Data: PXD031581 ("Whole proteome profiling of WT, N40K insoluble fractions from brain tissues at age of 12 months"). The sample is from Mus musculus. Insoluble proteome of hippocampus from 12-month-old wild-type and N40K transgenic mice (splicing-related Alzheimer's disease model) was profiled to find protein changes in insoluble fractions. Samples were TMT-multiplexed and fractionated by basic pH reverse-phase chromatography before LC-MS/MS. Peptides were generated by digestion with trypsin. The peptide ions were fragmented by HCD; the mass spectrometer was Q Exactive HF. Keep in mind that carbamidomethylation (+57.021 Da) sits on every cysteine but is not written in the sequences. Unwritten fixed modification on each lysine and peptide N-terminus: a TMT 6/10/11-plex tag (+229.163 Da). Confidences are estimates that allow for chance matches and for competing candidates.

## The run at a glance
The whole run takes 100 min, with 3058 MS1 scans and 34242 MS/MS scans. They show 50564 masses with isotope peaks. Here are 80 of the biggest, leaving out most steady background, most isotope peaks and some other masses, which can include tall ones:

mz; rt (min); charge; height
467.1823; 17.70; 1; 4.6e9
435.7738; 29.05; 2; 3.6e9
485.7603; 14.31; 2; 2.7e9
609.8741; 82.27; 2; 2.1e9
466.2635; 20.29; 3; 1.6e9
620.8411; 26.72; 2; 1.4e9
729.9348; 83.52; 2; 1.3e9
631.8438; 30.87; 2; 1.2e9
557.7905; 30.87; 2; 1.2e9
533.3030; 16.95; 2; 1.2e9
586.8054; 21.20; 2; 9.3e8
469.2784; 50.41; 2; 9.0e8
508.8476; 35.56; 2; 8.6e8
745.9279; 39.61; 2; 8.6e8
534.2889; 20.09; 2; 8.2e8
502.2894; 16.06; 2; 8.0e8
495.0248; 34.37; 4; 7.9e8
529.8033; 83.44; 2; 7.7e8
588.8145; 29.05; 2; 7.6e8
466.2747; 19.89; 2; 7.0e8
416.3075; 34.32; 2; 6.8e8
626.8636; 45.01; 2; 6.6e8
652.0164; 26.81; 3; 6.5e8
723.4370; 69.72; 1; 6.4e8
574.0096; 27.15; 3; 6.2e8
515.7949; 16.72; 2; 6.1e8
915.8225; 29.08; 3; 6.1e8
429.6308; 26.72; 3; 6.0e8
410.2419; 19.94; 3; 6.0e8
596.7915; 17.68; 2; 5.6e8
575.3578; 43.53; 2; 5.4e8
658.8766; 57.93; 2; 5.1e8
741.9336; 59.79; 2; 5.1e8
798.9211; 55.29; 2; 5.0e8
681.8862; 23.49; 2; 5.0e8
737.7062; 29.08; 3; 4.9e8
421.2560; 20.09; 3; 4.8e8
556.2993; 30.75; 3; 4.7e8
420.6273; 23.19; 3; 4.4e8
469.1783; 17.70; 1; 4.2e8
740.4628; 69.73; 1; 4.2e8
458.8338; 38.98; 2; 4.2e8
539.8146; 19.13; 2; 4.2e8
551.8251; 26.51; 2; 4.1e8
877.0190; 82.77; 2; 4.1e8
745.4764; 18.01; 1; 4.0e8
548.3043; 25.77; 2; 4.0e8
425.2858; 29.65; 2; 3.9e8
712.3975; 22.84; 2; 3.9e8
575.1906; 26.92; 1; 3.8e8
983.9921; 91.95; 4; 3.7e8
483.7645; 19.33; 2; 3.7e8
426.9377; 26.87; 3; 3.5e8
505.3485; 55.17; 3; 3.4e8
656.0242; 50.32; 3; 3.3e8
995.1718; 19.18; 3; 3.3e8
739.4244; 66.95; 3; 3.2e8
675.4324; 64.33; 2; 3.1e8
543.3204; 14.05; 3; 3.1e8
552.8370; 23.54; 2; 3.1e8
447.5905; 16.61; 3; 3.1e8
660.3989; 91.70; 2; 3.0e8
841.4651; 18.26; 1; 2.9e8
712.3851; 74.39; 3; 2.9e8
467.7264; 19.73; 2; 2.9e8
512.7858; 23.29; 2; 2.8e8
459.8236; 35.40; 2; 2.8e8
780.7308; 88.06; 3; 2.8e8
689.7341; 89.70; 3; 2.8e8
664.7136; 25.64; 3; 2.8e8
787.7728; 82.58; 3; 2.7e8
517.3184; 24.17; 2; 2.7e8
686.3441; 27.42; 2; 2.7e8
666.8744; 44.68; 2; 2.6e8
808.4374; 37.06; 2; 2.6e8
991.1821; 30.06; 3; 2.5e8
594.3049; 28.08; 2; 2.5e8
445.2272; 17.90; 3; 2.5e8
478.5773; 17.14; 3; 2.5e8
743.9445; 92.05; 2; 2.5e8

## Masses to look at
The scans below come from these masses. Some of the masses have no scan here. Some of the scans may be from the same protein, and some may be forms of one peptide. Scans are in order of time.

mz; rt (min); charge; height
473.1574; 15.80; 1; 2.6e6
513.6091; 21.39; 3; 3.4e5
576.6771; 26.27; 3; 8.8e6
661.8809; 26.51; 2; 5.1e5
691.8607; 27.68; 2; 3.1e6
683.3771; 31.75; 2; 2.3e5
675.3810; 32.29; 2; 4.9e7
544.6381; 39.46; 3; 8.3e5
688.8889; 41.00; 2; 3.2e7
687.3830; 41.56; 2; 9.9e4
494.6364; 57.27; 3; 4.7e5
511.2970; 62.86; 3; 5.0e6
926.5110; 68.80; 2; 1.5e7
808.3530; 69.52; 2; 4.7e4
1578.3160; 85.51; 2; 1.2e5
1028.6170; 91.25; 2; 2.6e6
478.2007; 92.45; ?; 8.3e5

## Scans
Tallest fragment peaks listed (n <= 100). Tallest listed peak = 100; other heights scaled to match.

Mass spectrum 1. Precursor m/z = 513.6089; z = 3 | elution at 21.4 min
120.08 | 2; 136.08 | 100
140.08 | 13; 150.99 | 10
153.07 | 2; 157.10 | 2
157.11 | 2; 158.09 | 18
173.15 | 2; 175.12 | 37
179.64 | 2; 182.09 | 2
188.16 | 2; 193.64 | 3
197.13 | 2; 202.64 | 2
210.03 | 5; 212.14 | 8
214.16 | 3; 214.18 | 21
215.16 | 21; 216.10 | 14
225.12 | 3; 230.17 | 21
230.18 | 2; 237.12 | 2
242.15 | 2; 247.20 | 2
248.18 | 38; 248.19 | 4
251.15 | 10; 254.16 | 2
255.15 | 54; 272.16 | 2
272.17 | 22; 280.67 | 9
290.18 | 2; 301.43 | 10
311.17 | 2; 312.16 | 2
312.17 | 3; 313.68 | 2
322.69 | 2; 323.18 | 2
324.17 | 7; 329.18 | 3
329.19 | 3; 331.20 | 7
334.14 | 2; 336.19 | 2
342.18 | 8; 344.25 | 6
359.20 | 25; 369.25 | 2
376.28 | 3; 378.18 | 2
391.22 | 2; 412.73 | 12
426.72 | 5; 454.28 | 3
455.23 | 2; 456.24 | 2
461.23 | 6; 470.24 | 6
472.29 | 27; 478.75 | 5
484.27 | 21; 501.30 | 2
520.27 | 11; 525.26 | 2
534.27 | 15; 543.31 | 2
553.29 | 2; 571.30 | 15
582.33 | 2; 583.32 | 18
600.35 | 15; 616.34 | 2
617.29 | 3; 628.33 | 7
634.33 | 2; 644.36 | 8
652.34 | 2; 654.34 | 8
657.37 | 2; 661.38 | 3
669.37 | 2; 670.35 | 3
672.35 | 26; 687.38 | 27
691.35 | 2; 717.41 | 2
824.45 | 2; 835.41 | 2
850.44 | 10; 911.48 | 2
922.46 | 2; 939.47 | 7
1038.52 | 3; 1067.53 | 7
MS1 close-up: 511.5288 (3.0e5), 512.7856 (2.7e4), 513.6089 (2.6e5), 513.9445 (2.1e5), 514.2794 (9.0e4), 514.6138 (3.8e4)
Best candidate: RDSTYSQLSPR
Conf.: 0.99
Other contenders: none
Protein: Protein phosphatase 1 regulatory subunit 29 (Elfn2, Q68FM6)
Peak annotations: immonium Y 136.08; y_1-H2O 157.11; y_1-NH3 158.09; y_1 175.12; b_1++ 193.64; internal SQ 216.10; cleaved tag 230.17; b_2-H2O++ 242.15; b_2++ 251.15; y_2-H2O 254.16; y_2-NH3 255.15; y_2 272.17; internal SQL-H2O 311.17; internal SQL 329.18; b_4-H2O++ 336.19; y_3-NH3 342.18; y_3 359.20; b_5++ 426.72; y_4-H2O 454.28; b_6-H2O++ 461.23; b_6++ 470.24; y_4 472.29; b_2-NH3 484.27; b_2 501.30; b_7-H2O++ 525.26; b_7++ 534.27; b_3-NH3 571.30; y_5-H2O 582.33; y_5-NH3 583.32; y_5 600.35; b_9++ 634.33; y_6-H2O 669.37; y_6-NH3 670.35; b_4-NH3 672.35; y_6 687.38; b_5-NH3 835.41; y_7 850.44; a_6 911.48; b_6 939.47; y_9 1038.52; b_7 1067.53

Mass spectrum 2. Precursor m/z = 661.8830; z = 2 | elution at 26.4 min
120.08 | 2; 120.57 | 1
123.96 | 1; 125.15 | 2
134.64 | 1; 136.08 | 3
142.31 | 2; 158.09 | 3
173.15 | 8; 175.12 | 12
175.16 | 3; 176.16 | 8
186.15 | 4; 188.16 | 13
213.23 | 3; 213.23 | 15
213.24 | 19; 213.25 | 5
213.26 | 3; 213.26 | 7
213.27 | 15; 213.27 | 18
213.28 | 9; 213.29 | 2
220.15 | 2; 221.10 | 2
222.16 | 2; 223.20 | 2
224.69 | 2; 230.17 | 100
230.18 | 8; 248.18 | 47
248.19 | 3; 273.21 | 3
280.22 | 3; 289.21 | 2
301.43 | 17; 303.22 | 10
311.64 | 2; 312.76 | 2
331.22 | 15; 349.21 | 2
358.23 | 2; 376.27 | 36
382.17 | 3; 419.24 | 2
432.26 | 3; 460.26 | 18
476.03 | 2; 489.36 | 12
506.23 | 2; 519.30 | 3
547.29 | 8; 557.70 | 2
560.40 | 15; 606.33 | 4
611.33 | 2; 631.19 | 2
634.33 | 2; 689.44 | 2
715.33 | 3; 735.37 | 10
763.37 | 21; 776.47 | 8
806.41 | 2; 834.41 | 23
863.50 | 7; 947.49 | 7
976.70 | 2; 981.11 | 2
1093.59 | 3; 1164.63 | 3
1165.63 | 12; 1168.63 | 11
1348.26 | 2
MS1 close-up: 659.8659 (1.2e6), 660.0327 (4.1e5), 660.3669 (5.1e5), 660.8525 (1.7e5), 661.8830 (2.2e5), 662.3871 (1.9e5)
Best candidate: TESSEALK
Conf.: 0.99
Other contenders: none
Protein: Microtubule-associated protein 1A (Map1a, Q9QYR6)
Peak annotations: cleaved tag 230.17; a_1 303.22; b_1 331.22; y_1 376.27; a_2 432.26; b_2 460.26; y_2 489.36; a_3 519.30; b_3 547.29; y_3 560.40; a_4 606.33; b_4 634.33; y_4 689.44; a_5 735.37; b_5 763.37; y_5 776.47; a_6 806.41; b_6 834.41; y_6 863.50; b_7 947.49

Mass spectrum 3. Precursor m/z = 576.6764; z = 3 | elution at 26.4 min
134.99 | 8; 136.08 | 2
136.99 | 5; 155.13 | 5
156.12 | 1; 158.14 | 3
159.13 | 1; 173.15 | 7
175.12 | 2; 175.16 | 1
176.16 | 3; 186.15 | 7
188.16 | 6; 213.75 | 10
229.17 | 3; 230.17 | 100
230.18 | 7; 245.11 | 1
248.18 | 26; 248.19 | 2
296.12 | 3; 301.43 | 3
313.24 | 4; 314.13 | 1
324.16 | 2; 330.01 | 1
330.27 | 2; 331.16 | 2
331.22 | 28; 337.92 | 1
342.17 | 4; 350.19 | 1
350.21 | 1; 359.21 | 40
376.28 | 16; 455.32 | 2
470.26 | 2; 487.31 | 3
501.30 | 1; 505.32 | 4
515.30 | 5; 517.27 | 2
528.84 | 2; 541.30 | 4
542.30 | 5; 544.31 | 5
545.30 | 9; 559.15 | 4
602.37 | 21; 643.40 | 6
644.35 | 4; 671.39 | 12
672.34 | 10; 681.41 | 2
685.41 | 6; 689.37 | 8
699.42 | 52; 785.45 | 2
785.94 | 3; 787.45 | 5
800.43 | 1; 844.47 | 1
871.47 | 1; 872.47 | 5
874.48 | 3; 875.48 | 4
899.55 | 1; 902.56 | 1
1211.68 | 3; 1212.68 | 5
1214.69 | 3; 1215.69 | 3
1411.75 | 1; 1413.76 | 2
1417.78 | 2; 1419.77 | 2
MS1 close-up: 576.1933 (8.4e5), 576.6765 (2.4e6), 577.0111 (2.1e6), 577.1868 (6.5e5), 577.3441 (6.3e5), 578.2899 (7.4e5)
Best candidate: EPSEKPPEK
Conf.: 0.99
Other contenders: none
Protein: Microtubule-associated protein 1A (Map1a, Q9QYR6)
Peak annotations: cleaved tag 230.17; internal PSE-H2O 296.12; internal PSE 314.13; internal PPE 324.16; a_1 331.22; y_4++ 350.21; b_1 359.21; y_1 376.28; y_2-H2O 487.31; y_2 505.32; b_5++ 515.30; y_5++ 528.84; y_3 602.37; a_4 644.35; internal PSEK 671.39; b_4 672.34; y_4-H2O 681.41; y_8++ 685.41; y_4 699.42

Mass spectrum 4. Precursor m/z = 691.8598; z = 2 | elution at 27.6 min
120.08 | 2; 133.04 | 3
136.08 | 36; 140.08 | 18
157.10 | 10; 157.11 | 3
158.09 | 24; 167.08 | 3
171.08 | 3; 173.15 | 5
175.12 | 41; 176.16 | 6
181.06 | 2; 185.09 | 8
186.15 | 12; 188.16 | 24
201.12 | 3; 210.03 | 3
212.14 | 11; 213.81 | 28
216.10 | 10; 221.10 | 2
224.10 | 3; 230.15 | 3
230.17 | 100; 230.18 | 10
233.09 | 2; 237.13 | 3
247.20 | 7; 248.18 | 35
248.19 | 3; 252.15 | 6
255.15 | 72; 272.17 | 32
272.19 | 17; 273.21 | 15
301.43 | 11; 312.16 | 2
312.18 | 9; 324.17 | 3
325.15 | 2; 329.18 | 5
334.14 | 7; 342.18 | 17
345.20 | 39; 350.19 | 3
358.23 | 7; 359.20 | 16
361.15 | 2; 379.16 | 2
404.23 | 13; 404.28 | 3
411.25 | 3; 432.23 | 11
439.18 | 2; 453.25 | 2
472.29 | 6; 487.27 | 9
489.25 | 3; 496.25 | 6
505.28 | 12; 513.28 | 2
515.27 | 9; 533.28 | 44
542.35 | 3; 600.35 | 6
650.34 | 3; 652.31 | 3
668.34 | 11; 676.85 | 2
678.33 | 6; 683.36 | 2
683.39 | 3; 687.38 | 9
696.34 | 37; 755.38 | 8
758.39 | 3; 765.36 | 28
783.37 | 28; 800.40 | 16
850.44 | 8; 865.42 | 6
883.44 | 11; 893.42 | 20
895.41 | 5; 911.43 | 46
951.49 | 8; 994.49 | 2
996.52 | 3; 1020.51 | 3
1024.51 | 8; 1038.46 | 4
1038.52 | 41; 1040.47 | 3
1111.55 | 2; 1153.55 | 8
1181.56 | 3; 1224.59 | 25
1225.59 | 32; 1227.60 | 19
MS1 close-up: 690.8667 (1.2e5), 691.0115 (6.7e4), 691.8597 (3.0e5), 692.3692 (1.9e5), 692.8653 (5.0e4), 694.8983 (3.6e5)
Relative to scan 1, the neutral mass is about 156.10 Da lighter. Shared peaks include that scan's y_1, y_2, y_3, y_4, y_5, y_6, y_7 and y_9. Shifted by that mass: that scan's b_2 to 345.20 (b_1 here), b_6 to 783.37 (b_5 here), b_7 to 911.43 (b_6 here).
Best candidate: DSTYSQLSPR
Conf.: 0.99
Other contenders: none
Protein: Protein phosphatase 1 regulatory subunit 29 (Elfn2, Q68FM6)
Peak annotations: immonium Y 136.08; internal SP-CO 157.10; y_1-H2O 157.11; y_1-NH3 158.09; internal SP-H2O 167.08; y_1 175.12; internal SP 185.09; internal LS 201.12; internal SQ 216.10; cleaved tag 230.17; y_2-NH3 255.15; y_2 272.17; internal SQL 329.18; y_3-NH3 342.18; b_1 345.20; y_3 359.20; internal YSQ-H2O 361.15; internal YSQ 379.16; a_2 404.23; b_2 432.23; internal STYS 439.18; y_4 472.29; a_3 505.28; b_3-H2O 515.27; b_3 533.28; y_5 600.35; a_4 668.34; b_4-H2O 678.33; y_6 687.38; b_4 696.34; a_5 755.38; b_5-H2O 765.36; b_5 783.37; y_7 850.44; a_6 883.44; b_6-H2O 893.42; b_6 911.43; y_8 951.49; a_7 996.52; y_9-H2O 1020.51; b_7 1024.51; y_9 1038.52; b_8 1111.55

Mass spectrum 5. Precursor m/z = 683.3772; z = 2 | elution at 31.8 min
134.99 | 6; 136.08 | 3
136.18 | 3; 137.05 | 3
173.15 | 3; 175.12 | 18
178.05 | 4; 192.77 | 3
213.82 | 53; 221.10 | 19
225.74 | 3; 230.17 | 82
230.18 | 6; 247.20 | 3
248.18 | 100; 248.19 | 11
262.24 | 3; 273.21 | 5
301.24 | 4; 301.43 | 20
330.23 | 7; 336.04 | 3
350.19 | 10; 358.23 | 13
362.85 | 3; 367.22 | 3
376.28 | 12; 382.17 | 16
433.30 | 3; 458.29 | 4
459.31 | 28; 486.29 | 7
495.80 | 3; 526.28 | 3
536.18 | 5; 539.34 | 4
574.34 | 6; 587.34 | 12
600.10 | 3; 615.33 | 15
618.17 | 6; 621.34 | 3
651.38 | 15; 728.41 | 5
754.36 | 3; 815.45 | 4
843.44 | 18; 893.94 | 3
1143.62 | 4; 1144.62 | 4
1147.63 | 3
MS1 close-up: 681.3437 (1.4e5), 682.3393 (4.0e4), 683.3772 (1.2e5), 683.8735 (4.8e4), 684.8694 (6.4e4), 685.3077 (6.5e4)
Best candidate: QQEIDM(ox)K
Conf.: 0.98
Other contenders: none
Protein: Unconventional myosin-VI (Myo6, Q64331)
Peak annotations: cleaved tag 230.17; a_1 330.23; b_1 358.23; y_1 376.28; a_2 458.29; y_2-CH4SO 459.31; b_2 486.29; y_3-CH4SO 574.34; a_3 587.34; b_3 615.33; p-CH4SO++ 651.38; b_4 728.41; a_5 815.45; b_5 843.44

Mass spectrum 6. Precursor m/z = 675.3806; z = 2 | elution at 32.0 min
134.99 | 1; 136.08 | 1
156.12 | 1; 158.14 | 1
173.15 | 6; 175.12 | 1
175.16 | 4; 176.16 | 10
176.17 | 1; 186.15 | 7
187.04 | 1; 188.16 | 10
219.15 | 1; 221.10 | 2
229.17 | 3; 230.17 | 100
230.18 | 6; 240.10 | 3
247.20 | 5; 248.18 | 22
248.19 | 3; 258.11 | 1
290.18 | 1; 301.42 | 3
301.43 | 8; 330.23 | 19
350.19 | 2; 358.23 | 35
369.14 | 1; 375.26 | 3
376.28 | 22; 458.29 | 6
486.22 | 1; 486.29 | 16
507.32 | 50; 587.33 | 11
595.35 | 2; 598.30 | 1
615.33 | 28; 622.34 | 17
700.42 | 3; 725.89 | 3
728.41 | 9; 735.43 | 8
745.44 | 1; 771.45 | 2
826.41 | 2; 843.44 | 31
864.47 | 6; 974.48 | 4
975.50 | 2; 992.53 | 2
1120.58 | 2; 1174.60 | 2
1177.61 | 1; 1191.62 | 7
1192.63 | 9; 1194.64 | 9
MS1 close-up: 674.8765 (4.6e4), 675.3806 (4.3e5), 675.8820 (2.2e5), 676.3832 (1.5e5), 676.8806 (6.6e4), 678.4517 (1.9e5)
Relative to scan 5, the neutral mass is about 15.99 Da lighter. Recurring here: scan 5's b_1, b_2, b_3, b_4, b_5 and y_1.
Best candidate: QQEIDMK
Conf.: 0.99
Other contenders: none
Protein: Unconventional myosin-VI (Myo6, Q64331)
Peak annotations: cleaved tag 230.17; internal QE-H2O 240.10; internal QE 258.11; a_1 330.23; b_1 358.23; y_1 376.28; a_2 458.29; internal QEID 486.22; b_2 486.29; y_2 507.32; a_3 587.33; b_3-NH3 598.30; b_3 615.33; y_3 622.34; a_4 700.42; b_4 728.41; y_4 735.43; b_5-NH3 826.41; b_5 843.44; y_5 864.47; b_6 974.48; y_6-NH3 975.50; y_6 992.53

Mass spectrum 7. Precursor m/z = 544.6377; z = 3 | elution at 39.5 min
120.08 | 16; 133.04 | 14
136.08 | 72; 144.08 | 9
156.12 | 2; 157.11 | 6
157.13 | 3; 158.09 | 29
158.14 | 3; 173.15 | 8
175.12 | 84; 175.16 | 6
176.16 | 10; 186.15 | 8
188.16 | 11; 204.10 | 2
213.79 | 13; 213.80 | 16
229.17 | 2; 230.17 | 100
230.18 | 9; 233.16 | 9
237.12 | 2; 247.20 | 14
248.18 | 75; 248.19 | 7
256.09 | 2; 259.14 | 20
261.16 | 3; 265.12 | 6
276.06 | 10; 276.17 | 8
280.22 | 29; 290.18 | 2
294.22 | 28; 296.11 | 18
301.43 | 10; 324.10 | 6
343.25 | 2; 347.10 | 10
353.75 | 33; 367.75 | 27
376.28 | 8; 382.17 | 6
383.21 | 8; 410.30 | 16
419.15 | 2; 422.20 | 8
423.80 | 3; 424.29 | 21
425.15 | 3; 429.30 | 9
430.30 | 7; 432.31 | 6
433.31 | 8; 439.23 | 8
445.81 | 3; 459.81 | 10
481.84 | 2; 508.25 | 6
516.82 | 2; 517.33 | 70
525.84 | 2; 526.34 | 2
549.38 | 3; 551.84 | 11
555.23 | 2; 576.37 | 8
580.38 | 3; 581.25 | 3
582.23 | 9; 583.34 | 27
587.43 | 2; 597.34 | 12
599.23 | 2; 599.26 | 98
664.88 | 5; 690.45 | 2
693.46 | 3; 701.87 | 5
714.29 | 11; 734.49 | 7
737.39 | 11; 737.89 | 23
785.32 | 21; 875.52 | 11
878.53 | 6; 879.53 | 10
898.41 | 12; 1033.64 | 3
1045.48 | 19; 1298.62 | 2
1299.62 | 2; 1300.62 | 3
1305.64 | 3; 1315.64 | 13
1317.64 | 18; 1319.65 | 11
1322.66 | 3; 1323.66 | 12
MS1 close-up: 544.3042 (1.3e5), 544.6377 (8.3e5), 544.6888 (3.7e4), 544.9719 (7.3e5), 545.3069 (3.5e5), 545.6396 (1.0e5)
Best candidate: KFIADCYTR
Conf.: 0.99
Other contenders: none
Protein: Ubiquitin carboxyl-terminal hydrolase 24 (Usp24, B1AY13)
Peak annotations: immonium F 120.08; immonium C(cam) 133.04; immonium Y 136.08; y_1-H2O 157.11; y_1-NH3 158.09; y_1 175.12; cleaved tag 230.17; internal FI-CO 233.16; internal YT-CO 237.12; y_2-NH3 259.14; internal FI 261.16; internal YT 265.12; internal DC 276.06; y_2 276.17; b_1++ 294.22; internal CY-CO 296.11; internal CY 324.10; internal ADC 347.10; b_2++ 367.75; y_3-NH3 422.20; b_3++ 424.29; internal CYT 425.15; y_3 439.23; b_4++ 459.81; b_5++ 517.33; y_4-H2O 581.25; y_4-NH3 582.23; b_1 587.43; b_6++ 597.34; y_4 599.26; y_5 714.29; b_2 734.49; y_6 785.32; y_7 898.41; b_5 1033.64; y_8 1045.48

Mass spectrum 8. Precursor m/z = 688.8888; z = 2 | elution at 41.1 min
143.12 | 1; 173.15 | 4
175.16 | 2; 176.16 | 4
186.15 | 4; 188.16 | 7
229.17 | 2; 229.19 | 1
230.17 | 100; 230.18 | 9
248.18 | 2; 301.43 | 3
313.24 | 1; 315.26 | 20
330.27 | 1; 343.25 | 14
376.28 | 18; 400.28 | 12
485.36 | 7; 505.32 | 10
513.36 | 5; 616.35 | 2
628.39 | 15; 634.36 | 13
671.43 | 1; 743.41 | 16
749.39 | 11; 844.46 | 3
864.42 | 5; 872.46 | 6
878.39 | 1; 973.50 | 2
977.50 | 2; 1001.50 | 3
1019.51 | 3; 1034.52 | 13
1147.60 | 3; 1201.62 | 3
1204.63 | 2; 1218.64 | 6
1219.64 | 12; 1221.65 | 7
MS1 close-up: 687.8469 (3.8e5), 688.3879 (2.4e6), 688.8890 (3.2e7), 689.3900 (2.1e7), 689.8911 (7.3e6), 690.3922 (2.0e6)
Best candidate: IGLDDEEK
Conf.: 0.99
Other contenders: none
Protein: Unconventional myosin-VI (Myo6, Q64331)
Peak annotations: cleaved tag 230.17; a_1 315.26; b_1 343.25; y_1 376.28; b_2 400.28; a_3 485.36; y_2 505.32; b_3 513.36; y_3-H2O 616.35; b_4 628.39; y_3 634.36; b_5 743.41; y_4 749.39; a_6 844.46; y_5 864.42; b_6 872.46; a_7 973.50; y_6 977.50; b_7 1001.50; y_7 1034.52

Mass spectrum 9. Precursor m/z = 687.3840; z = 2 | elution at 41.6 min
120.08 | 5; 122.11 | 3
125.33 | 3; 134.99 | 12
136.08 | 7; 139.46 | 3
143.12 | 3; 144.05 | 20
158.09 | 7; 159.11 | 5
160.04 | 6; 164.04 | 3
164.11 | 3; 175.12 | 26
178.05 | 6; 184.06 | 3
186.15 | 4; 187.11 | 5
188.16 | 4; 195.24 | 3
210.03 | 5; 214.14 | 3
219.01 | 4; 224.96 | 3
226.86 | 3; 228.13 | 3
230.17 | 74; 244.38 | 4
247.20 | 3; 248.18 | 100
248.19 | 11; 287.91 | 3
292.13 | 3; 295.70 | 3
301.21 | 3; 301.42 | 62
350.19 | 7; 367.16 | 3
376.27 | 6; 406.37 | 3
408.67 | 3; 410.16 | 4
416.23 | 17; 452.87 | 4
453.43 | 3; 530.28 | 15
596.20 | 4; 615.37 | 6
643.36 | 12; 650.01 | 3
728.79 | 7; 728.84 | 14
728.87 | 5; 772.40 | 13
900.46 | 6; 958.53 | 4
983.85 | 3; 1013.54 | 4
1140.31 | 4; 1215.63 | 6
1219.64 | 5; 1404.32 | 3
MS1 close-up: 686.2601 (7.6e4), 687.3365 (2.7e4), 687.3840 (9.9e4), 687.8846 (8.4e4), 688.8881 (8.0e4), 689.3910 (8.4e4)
Best candidate: ADNLEQISVR
Conf.: 0.99
Other contenders: none
Protein: Extracellular matrix organizing protein FRAS1 (Fras1, Q80T14)
Peak annotations: y_1-NH3 158.09; y_1 175.12; cleaved tag 230.17; b_1 301.21; b_2 416.23; b_3 530.28; a_4 615.37; b_4 643.36; b_5 772.40; b_6 900.46; y_8 958.53; b_7 1013.54

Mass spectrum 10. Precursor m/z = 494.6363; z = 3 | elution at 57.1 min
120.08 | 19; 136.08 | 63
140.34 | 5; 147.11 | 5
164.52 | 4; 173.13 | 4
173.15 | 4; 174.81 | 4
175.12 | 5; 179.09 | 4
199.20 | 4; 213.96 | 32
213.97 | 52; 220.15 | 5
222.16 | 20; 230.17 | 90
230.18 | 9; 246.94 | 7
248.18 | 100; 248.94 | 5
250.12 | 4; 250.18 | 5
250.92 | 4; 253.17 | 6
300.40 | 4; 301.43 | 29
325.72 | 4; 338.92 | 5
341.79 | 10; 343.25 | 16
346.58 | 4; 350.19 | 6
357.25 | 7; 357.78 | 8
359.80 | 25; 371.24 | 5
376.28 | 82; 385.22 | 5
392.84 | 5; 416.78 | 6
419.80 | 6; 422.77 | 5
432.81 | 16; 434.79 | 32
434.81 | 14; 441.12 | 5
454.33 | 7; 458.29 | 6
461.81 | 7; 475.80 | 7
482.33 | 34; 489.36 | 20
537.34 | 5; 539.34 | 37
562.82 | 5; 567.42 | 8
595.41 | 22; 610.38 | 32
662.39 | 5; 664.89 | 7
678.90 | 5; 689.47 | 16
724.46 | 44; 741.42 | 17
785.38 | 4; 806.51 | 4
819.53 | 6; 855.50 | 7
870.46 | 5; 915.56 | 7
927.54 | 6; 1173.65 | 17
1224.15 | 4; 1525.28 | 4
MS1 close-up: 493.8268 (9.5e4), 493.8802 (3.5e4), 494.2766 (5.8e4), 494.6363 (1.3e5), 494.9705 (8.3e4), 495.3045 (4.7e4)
Best candidate: LRIEMAYK
Conf.: 0.99
Other contenders: none
Protein: MAP7 domain-containing protein 2 (Map7d2, A2AG50)
Peak annotations: immonium Y 136.08; cleaved tag 230.17; b_2++ 250.18; b_1 343.25; b_4++ 371.24; y_1 376.28; b_2-NH3 482.33; y_2 539.34; b_3-NH3 595.41; y_3 610.38; b_4-NH3 724.46; y_4 741.42; b_5-NH3 855.50; y_5 870.46

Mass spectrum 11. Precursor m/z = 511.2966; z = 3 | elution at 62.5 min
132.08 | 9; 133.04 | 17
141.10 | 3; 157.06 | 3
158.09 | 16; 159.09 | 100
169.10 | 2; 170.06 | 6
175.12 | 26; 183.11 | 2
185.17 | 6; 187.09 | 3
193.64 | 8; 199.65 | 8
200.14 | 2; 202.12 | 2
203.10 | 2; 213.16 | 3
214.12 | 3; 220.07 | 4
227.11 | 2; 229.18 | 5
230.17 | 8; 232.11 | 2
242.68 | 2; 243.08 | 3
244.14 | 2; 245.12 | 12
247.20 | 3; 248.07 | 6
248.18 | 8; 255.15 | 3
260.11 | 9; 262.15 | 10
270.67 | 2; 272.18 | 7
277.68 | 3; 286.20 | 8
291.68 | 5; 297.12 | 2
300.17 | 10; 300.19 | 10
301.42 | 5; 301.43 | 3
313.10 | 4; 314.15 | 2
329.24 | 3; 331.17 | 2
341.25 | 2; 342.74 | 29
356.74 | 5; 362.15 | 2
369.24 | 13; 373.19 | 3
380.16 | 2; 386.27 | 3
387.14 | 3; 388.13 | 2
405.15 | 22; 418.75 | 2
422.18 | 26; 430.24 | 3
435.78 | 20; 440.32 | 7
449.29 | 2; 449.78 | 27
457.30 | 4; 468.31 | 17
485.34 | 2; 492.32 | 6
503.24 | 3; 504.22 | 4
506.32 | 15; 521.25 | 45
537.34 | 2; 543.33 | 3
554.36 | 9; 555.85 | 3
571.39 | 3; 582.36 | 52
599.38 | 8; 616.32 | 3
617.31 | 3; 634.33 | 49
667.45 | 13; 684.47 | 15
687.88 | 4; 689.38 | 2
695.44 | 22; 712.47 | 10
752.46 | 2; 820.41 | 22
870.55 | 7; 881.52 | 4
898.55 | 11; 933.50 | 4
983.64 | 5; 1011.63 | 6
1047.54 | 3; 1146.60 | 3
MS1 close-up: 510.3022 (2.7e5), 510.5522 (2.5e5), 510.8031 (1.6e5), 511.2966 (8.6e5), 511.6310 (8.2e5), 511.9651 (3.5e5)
Best candidate: RVNLWLVCSR
Conf.: 0.99
Other contenders: none
Protein: Unconventional myosin-VI (Myo6, Q64331)
Peak annotations: immonium C(cam) 133.04; y_1-NH3 158.09; immonium W 159.09; y_1 175.12; internal LV-CO 185.17; b_1++ 193.64; internal LV 213.16; internal VN 214.12; internal CS-CO 220.07; cleaved tag 230.17; internal VC-CO 232.11; y_2-H2O 244.14; y_2-NH3 245.12; internal CS 248.07; internal VC 260.11; y_2 262.15; internal LW-CO 272.18; b_3-NH3++ 291.68; internal LW 300.17; b_3++ 300.19; b_4++ 356.74; internal LVC 373.19; b_1 386.27; y_3-NH3 405.15; y_3 422.18; b_5++ 449.78; b_2-NH3 468.31; b_2 485.34; y_4-H2O 503.24; y_4-NH3 504.22; b_6++ 506.32; y_4 521.25; b_7++ 555.85; a_3 571.39; b_3-NH3 582.36; b_3 599.38; y_5-H2O 616.32; y_5-NH3 617.31; y_5 634.33; a_4 684.47; b_4-NH3 695.44; b_4 712.47; y_6 820.41; a_5 870.55; b_5-NH3 881.52; b_5 898.55; y_7 933.50; a_6 983.64; b_6 1011.63; y_8 1047.54; y_9 1146.60

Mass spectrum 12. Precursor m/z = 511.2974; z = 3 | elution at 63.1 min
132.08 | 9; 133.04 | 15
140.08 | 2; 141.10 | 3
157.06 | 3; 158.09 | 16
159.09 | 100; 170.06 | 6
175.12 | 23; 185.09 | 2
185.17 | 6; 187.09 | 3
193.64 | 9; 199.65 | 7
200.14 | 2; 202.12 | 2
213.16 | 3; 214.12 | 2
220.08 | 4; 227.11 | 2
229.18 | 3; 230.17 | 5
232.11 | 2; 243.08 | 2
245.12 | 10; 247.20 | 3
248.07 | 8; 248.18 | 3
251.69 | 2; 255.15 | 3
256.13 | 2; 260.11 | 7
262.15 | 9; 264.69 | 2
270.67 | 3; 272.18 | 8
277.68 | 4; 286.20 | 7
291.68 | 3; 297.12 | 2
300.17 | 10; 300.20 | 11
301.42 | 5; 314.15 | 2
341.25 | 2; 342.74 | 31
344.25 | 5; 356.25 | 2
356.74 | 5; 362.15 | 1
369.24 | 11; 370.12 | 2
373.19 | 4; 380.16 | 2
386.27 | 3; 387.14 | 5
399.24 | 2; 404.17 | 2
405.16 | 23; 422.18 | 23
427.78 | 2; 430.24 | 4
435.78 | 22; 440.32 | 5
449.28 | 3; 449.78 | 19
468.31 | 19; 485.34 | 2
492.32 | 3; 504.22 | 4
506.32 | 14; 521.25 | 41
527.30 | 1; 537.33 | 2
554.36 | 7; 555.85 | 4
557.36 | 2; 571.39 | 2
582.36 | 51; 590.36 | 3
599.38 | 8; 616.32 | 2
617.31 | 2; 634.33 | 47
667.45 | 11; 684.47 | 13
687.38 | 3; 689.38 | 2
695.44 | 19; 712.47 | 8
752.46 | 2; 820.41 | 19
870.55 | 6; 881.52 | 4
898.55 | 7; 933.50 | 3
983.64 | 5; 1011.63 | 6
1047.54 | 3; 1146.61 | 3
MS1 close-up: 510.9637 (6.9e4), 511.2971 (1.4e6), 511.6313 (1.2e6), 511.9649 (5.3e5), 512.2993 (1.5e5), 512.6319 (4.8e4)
The same precursor as scan 11. Recurring here: that scan's y_2, y_3, y_4, y_5, y_6, y_7, y_8 and y_9.
Best candidate: RVNLWLVCSR
Conf.: 0.99
Other contenders: none
Protein: Unconventional myosin-VI (Myo6, Q64331)
Peak annotations: immonium C(cam) 133.04; y_1-NH3 158.09; immonium W 159.09; y_1 175.12; internal LV-CO 185.17; b_1++ 193.64; internal LV 213.16; internal VN 214.12; internal CS-CO 220.08; cleaved tag 230.17; internal VC-CO 232.11; y_2-NH3 245.12; internal CS 248.07; internal VC 260.11; y_2 262.15; internal LW-CO 272.18; b_3-NH3++ 291.68; internal LW 300.17; b_3++ 300.20; b_4++ 356.74; internal LVC 373.19; b_1 386.27; internal WLV 399.24; y_3-H2O 404.17; y_3-NH3 405.16; y_3 422.18; b_5++ 449.78; b_2-NH3 468.31; b_2 485.34; y_4-NH3 504.22; b_6++ 506.32; y_4 521.25; internal NLWL 527.30; b_7++ 555.85; a_3 571.39; b_3-NH3 582.36; b_3 599.38; y_5-H2O 616.32; y_5-NH3 617.31; y_5 634.33; a_4 684.47; b_4-NH3 695.44; b_4 712.47; y_6 820.41; a_5 870.55; b_5-NH3 881.52; b_5 898.55; y_7 933.50; a_6 983.64; b_6 1011.63; y_8 1047.54; y_9 1146.61

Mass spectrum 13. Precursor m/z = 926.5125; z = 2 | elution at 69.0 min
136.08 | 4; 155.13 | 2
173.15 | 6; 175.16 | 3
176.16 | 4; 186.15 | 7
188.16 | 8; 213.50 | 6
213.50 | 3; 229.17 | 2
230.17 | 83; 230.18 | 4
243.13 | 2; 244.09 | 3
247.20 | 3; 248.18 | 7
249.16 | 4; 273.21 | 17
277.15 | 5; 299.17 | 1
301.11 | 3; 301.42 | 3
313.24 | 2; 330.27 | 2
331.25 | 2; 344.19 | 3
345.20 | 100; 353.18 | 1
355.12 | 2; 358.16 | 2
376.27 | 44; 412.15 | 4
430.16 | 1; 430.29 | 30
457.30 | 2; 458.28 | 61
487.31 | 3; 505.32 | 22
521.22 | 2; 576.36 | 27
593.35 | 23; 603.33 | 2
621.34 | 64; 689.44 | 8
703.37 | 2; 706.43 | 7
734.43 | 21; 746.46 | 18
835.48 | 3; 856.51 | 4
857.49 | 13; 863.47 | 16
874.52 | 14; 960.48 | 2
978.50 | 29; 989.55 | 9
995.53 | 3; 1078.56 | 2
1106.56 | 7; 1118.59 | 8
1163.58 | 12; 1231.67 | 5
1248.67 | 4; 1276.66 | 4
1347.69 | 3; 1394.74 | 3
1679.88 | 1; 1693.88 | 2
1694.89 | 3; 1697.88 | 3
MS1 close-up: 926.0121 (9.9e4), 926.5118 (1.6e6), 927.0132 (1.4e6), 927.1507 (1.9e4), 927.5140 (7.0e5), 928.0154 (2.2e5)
Best candidate: DLYLEDQGLAEK
Conf.: 0.99
Other contenders: none
Protein: Microtubule-associated protein 1A (Map1a, Q9QYR6)
Peak annotations: immonium Y 136.08; cleaved tag 230.17; internal LE 243.13; internal DQ 244.09; internal LY-CO 249.16; internal LY 277.15; internal QGL 299.17; internal DQG 301.11; b_1 345.20; internal LED 358.16; y_1 376.27; internal EDQG 430.16; a_2 430.29; b_2 458.28; y_2-H2O 487.31; y_2 505.32; internal YLED 521.22; y_3 576.36; a_3 593.35; b_3-H2O 603.33; b_3 621.34; y_4 689.44; a_4 706.43; b_4 734.43; y_5 746.46; a_5 835.48; y_6-H2O 856.51; y_6-NH3 857.49; b_5 863.47; y_6 874.52; b_6-H2O 960.48; b_6 978.50; y_7 989.55; a_7 1078.56; b_7 1106.56; y_8 1118.59; b_8 1163.58; y_9 1231.67; a_9 1248.67; b_9 1276.66; b_10 1347.69; y_10 1394.74

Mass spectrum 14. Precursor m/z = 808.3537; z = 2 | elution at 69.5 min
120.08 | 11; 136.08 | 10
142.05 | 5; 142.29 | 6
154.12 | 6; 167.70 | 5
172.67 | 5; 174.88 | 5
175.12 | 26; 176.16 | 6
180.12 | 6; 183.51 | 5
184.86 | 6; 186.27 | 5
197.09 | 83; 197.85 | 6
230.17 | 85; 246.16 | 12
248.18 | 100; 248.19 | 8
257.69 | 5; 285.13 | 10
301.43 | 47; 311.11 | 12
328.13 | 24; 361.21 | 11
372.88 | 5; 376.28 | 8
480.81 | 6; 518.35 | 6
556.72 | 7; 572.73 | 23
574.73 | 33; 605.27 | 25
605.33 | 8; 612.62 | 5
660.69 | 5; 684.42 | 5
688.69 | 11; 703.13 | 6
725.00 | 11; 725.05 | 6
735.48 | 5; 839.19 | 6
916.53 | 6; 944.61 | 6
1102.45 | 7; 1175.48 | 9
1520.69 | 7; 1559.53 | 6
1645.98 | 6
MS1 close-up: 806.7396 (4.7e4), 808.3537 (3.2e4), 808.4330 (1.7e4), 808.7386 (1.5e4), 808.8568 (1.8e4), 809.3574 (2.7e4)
Best candidate: unassigned

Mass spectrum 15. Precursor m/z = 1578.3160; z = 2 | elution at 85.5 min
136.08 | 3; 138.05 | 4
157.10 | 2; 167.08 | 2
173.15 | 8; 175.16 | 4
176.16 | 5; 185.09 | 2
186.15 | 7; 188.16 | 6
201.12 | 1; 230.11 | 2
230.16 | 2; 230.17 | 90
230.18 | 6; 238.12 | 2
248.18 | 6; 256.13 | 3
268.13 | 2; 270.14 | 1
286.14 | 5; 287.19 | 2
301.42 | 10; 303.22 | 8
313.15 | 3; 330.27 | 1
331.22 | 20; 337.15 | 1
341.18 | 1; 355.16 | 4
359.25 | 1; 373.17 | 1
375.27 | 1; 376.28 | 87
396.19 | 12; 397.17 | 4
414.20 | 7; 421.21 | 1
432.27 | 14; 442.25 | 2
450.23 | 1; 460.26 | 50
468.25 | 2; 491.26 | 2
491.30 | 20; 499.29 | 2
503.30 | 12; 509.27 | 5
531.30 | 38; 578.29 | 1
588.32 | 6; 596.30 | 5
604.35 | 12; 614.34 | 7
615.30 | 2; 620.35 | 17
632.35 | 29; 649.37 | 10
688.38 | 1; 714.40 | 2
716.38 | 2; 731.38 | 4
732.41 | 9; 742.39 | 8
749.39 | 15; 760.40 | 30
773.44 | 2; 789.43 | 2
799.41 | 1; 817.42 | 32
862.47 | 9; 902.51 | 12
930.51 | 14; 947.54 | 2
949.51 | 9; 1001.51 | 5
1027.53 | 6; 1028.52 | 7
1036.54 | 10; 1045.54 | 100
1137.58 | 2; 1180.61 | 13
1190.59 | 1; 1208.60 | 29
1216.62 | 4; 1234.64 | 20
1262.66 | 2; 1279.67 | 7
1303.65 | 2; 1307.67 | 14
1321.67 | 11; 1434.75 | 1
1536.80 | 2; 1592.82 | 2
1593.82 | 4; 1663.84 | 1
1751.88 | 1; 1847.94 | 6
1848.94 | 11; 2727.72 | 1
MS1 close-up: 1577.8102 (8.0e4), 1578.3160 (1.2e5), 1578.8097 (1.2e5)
Best candidate: TEATQGLDYVPSAGTISPTSSLEEDK selected as M+1
Conf.: 0.99
Other contenders: none
Protein: Microtubule-associated protein 1A (Map1a, Q9QYR6)
Peak annotations: immonium Y 136.08; internal PS-CO 157.10; internal PS-H2O 167.08; internal PS 185.09; internal IS 201.12; internal TQ 230.11; cleaved tag 230.17; internal PSA-H2O 238.12; internal PSA 256.13; internal GLD 286.14; a_1 303.22; internal PSAG 313.15; b_1 331.22; y_1-NH3 359.25; internal SPTS 373.17; y_1 376.28; internal QGLD 414.20; a_2 432.27; b_2-H2O 442.25; b_2 460.26; y_2 491.30; a_3 503.30; b_3 531.30; a_4 604.35; b_4-H2O 614.34; internal PTSSLE 615.30; y_3 620.35; b_4 632.35; y_4-H2O 731.38; a_5 732.41; b_5-H2O 742.39; y_4 749.39; b_5 760.40; a_6 789.43; b_6-H2O 799.41; b_6 817.42; y_5 862.47; a_7 902.51; b_7 930.51; y_6 949.51; b_8-H2O 1027.53; b_8-NH3 1028.52; y_7 1036.54; b_8 1045.54; y_8 1137.58; a_9 1180.61; b_9-H2O 1190.59; b_9 1208.60; y_9-H2O 1216.62; y_9 1234.64; a_10 1279.67; y_10-H2O 1303.65; b_10 1307.67; y_10 1321.67; y_11 1434.75; y_13 1592.82; y_13 M+1 1593.82; y_16 1847.94; y_16 M+1 1848.94

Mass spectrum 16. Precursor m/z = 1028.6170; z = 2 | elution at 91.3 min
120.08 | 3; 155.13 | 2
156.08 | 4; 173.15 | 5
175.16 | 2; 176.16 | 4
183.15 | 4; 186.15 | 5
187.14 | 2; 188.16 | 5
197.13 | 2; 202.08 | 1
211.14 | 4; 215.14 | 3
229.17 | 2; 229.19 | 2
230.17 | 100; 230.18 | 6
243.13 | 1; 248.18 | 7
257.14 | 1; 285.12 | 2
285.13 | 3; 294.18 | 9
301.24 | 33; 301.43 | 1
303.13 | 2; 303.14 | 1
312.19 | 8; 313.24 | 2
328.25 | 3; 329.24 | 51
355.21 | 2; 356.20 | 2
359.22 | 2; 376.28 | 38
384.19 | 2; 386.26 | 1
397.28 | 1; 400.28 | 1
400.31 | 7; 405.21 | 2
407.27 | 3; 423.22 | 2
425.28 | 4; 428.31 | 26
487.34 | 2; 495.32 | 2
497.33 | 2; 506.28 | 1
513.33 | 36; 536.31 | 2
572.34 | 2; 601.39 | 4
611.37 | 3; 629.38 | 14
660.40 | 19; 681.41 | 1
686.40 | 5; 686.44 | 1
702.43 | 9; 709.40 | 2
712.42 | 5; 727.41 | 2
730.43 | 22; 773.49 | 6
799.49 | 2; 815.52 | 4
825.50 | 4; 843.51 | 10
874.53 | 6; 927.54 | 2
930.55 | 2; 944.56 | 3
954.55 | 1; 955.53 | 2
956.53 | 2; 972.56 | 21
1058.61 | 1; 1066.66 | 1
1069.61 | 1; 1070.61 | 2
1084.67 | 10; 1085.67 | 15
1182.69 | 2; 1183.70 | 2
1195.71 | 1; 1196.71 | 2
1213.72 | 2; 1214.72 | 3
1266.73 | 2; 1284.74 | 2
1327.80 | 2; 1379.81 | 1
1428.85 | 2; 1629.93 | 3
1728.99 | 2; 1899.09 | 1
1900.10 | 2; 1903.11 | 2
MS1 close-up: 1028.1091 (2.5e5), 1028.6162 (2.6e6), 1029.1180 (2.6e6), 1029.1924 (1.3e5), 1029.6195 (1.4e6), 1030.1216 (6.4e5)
Best candidate: VVSNTIEPLTLFHK
Conf.: 0.99
Other contenders: none
Protein: Microtubule-associated protein 1A (Map1a, Q9QYR6)
Peak annotations: immonium F 120.08; internal PL-CO 183.15; internal TI-CO 187.14; internal TI-H2O 197.13; internal SN 202.08; internal PL 211.14; internal TI 215.14; cleaved tag 230.17; internal IE 243.13; internal FH-CO 257.14; internal SNT-H2O 285.12; internal FH 285.13; internal PLT-H2O 294.18; a_1 301.24; internal SNT 303.13; internal PLT 312.19; b_1 329.24; y_1 376.28; a_2 400.31; internal PLTL 425.28; b_2 428.31; a_3 487.34; y_2-H2O 495.32; b_3-H2O 497.33; y_2 513.33; internal PLTLF 572.34; a_4 601.39; b_4-H2O 611.37; b_4 629.38; y_3 660.40; a_5 702.43; internal PLTLFH 709.40; b_5-H2O 712.42; b_5 730.43; y_4 773.49; a_6 815.52; b_6-H2O 825.50; b_6 843.51; y_5 874.53; a_7 944.56; b_7-H2O 954.55; b_7-NH3 955.53; b_7-NH3 M+1 956.53; b_7 972.56; y_7-H2O 1066.66; b_8 1069.61; b_8 M+1 1070.61; y_7 1084.67; b_9 1182.69; b_9 M+1 1183.70; y_8-H2O 1195.71; y_8 1213.72

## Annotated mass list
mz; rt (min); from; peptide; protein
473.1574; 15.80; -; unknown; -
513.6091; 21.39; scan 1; RDSTYSQLSPR; Elfn2
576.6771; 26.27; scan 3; EPSEKPPEK; Map1a
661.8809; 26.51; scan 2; TESSEALK; Map1a
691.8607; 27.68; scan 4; DSTYSQLSPR; Elfn2
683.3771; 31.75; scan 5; QQEIDM(ox)K; Myo6
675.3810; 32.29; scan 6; QQEIDMK; Myo6
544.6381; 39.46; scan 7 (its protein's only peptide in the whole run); KFIADCYTR; Usp24 (rests on one peptide)
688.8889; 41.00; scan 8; IGLDDEEK; Myo6
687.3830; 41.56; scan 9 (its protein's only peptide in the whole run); ADNLEQISVR; Fras1 (rests on one peptide)
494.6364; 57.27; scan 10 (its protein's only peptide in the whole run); LRIEMAYK; Map7d2 (rests on one peptide)
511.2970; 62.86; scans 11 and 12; RVNLWLVCSR; Myo6
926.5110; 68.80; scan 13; DLYLEDQGLAEK; Map1a
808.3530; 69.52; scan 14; unknown; -
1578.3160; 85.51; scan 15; TEATQGLDYVPSAGTISPTSSLEEDK selected as M+1; Map1a
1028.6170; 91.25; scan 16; VVSNTIEPLTLFHK; Map1a
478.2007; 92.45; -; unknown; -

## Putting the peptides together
- Scans 1 and 4: 2 peptides of Protein phosphatase 1 regulatory subunit 29 (Elfn2, Q68FM6). These scans cover residues 742-752 of its 823 residues.
- Scans 2, 3, 13, 15 and 16: 5 peptides of Microtubule-associated protein 1A (Map1a, Q9QYR6). These scans cover residues 179-192, 365-373, 382-389, 879-904 and 1419-1430 of its 2776 residues.
- Scans 5, 6, 8, 11 and 12: 3 peptides of Unconventional myosin-VI (Myo6, Q64331). These scans cover residues 327-334, 783-792 and 1136-1142 of its 1262 residues.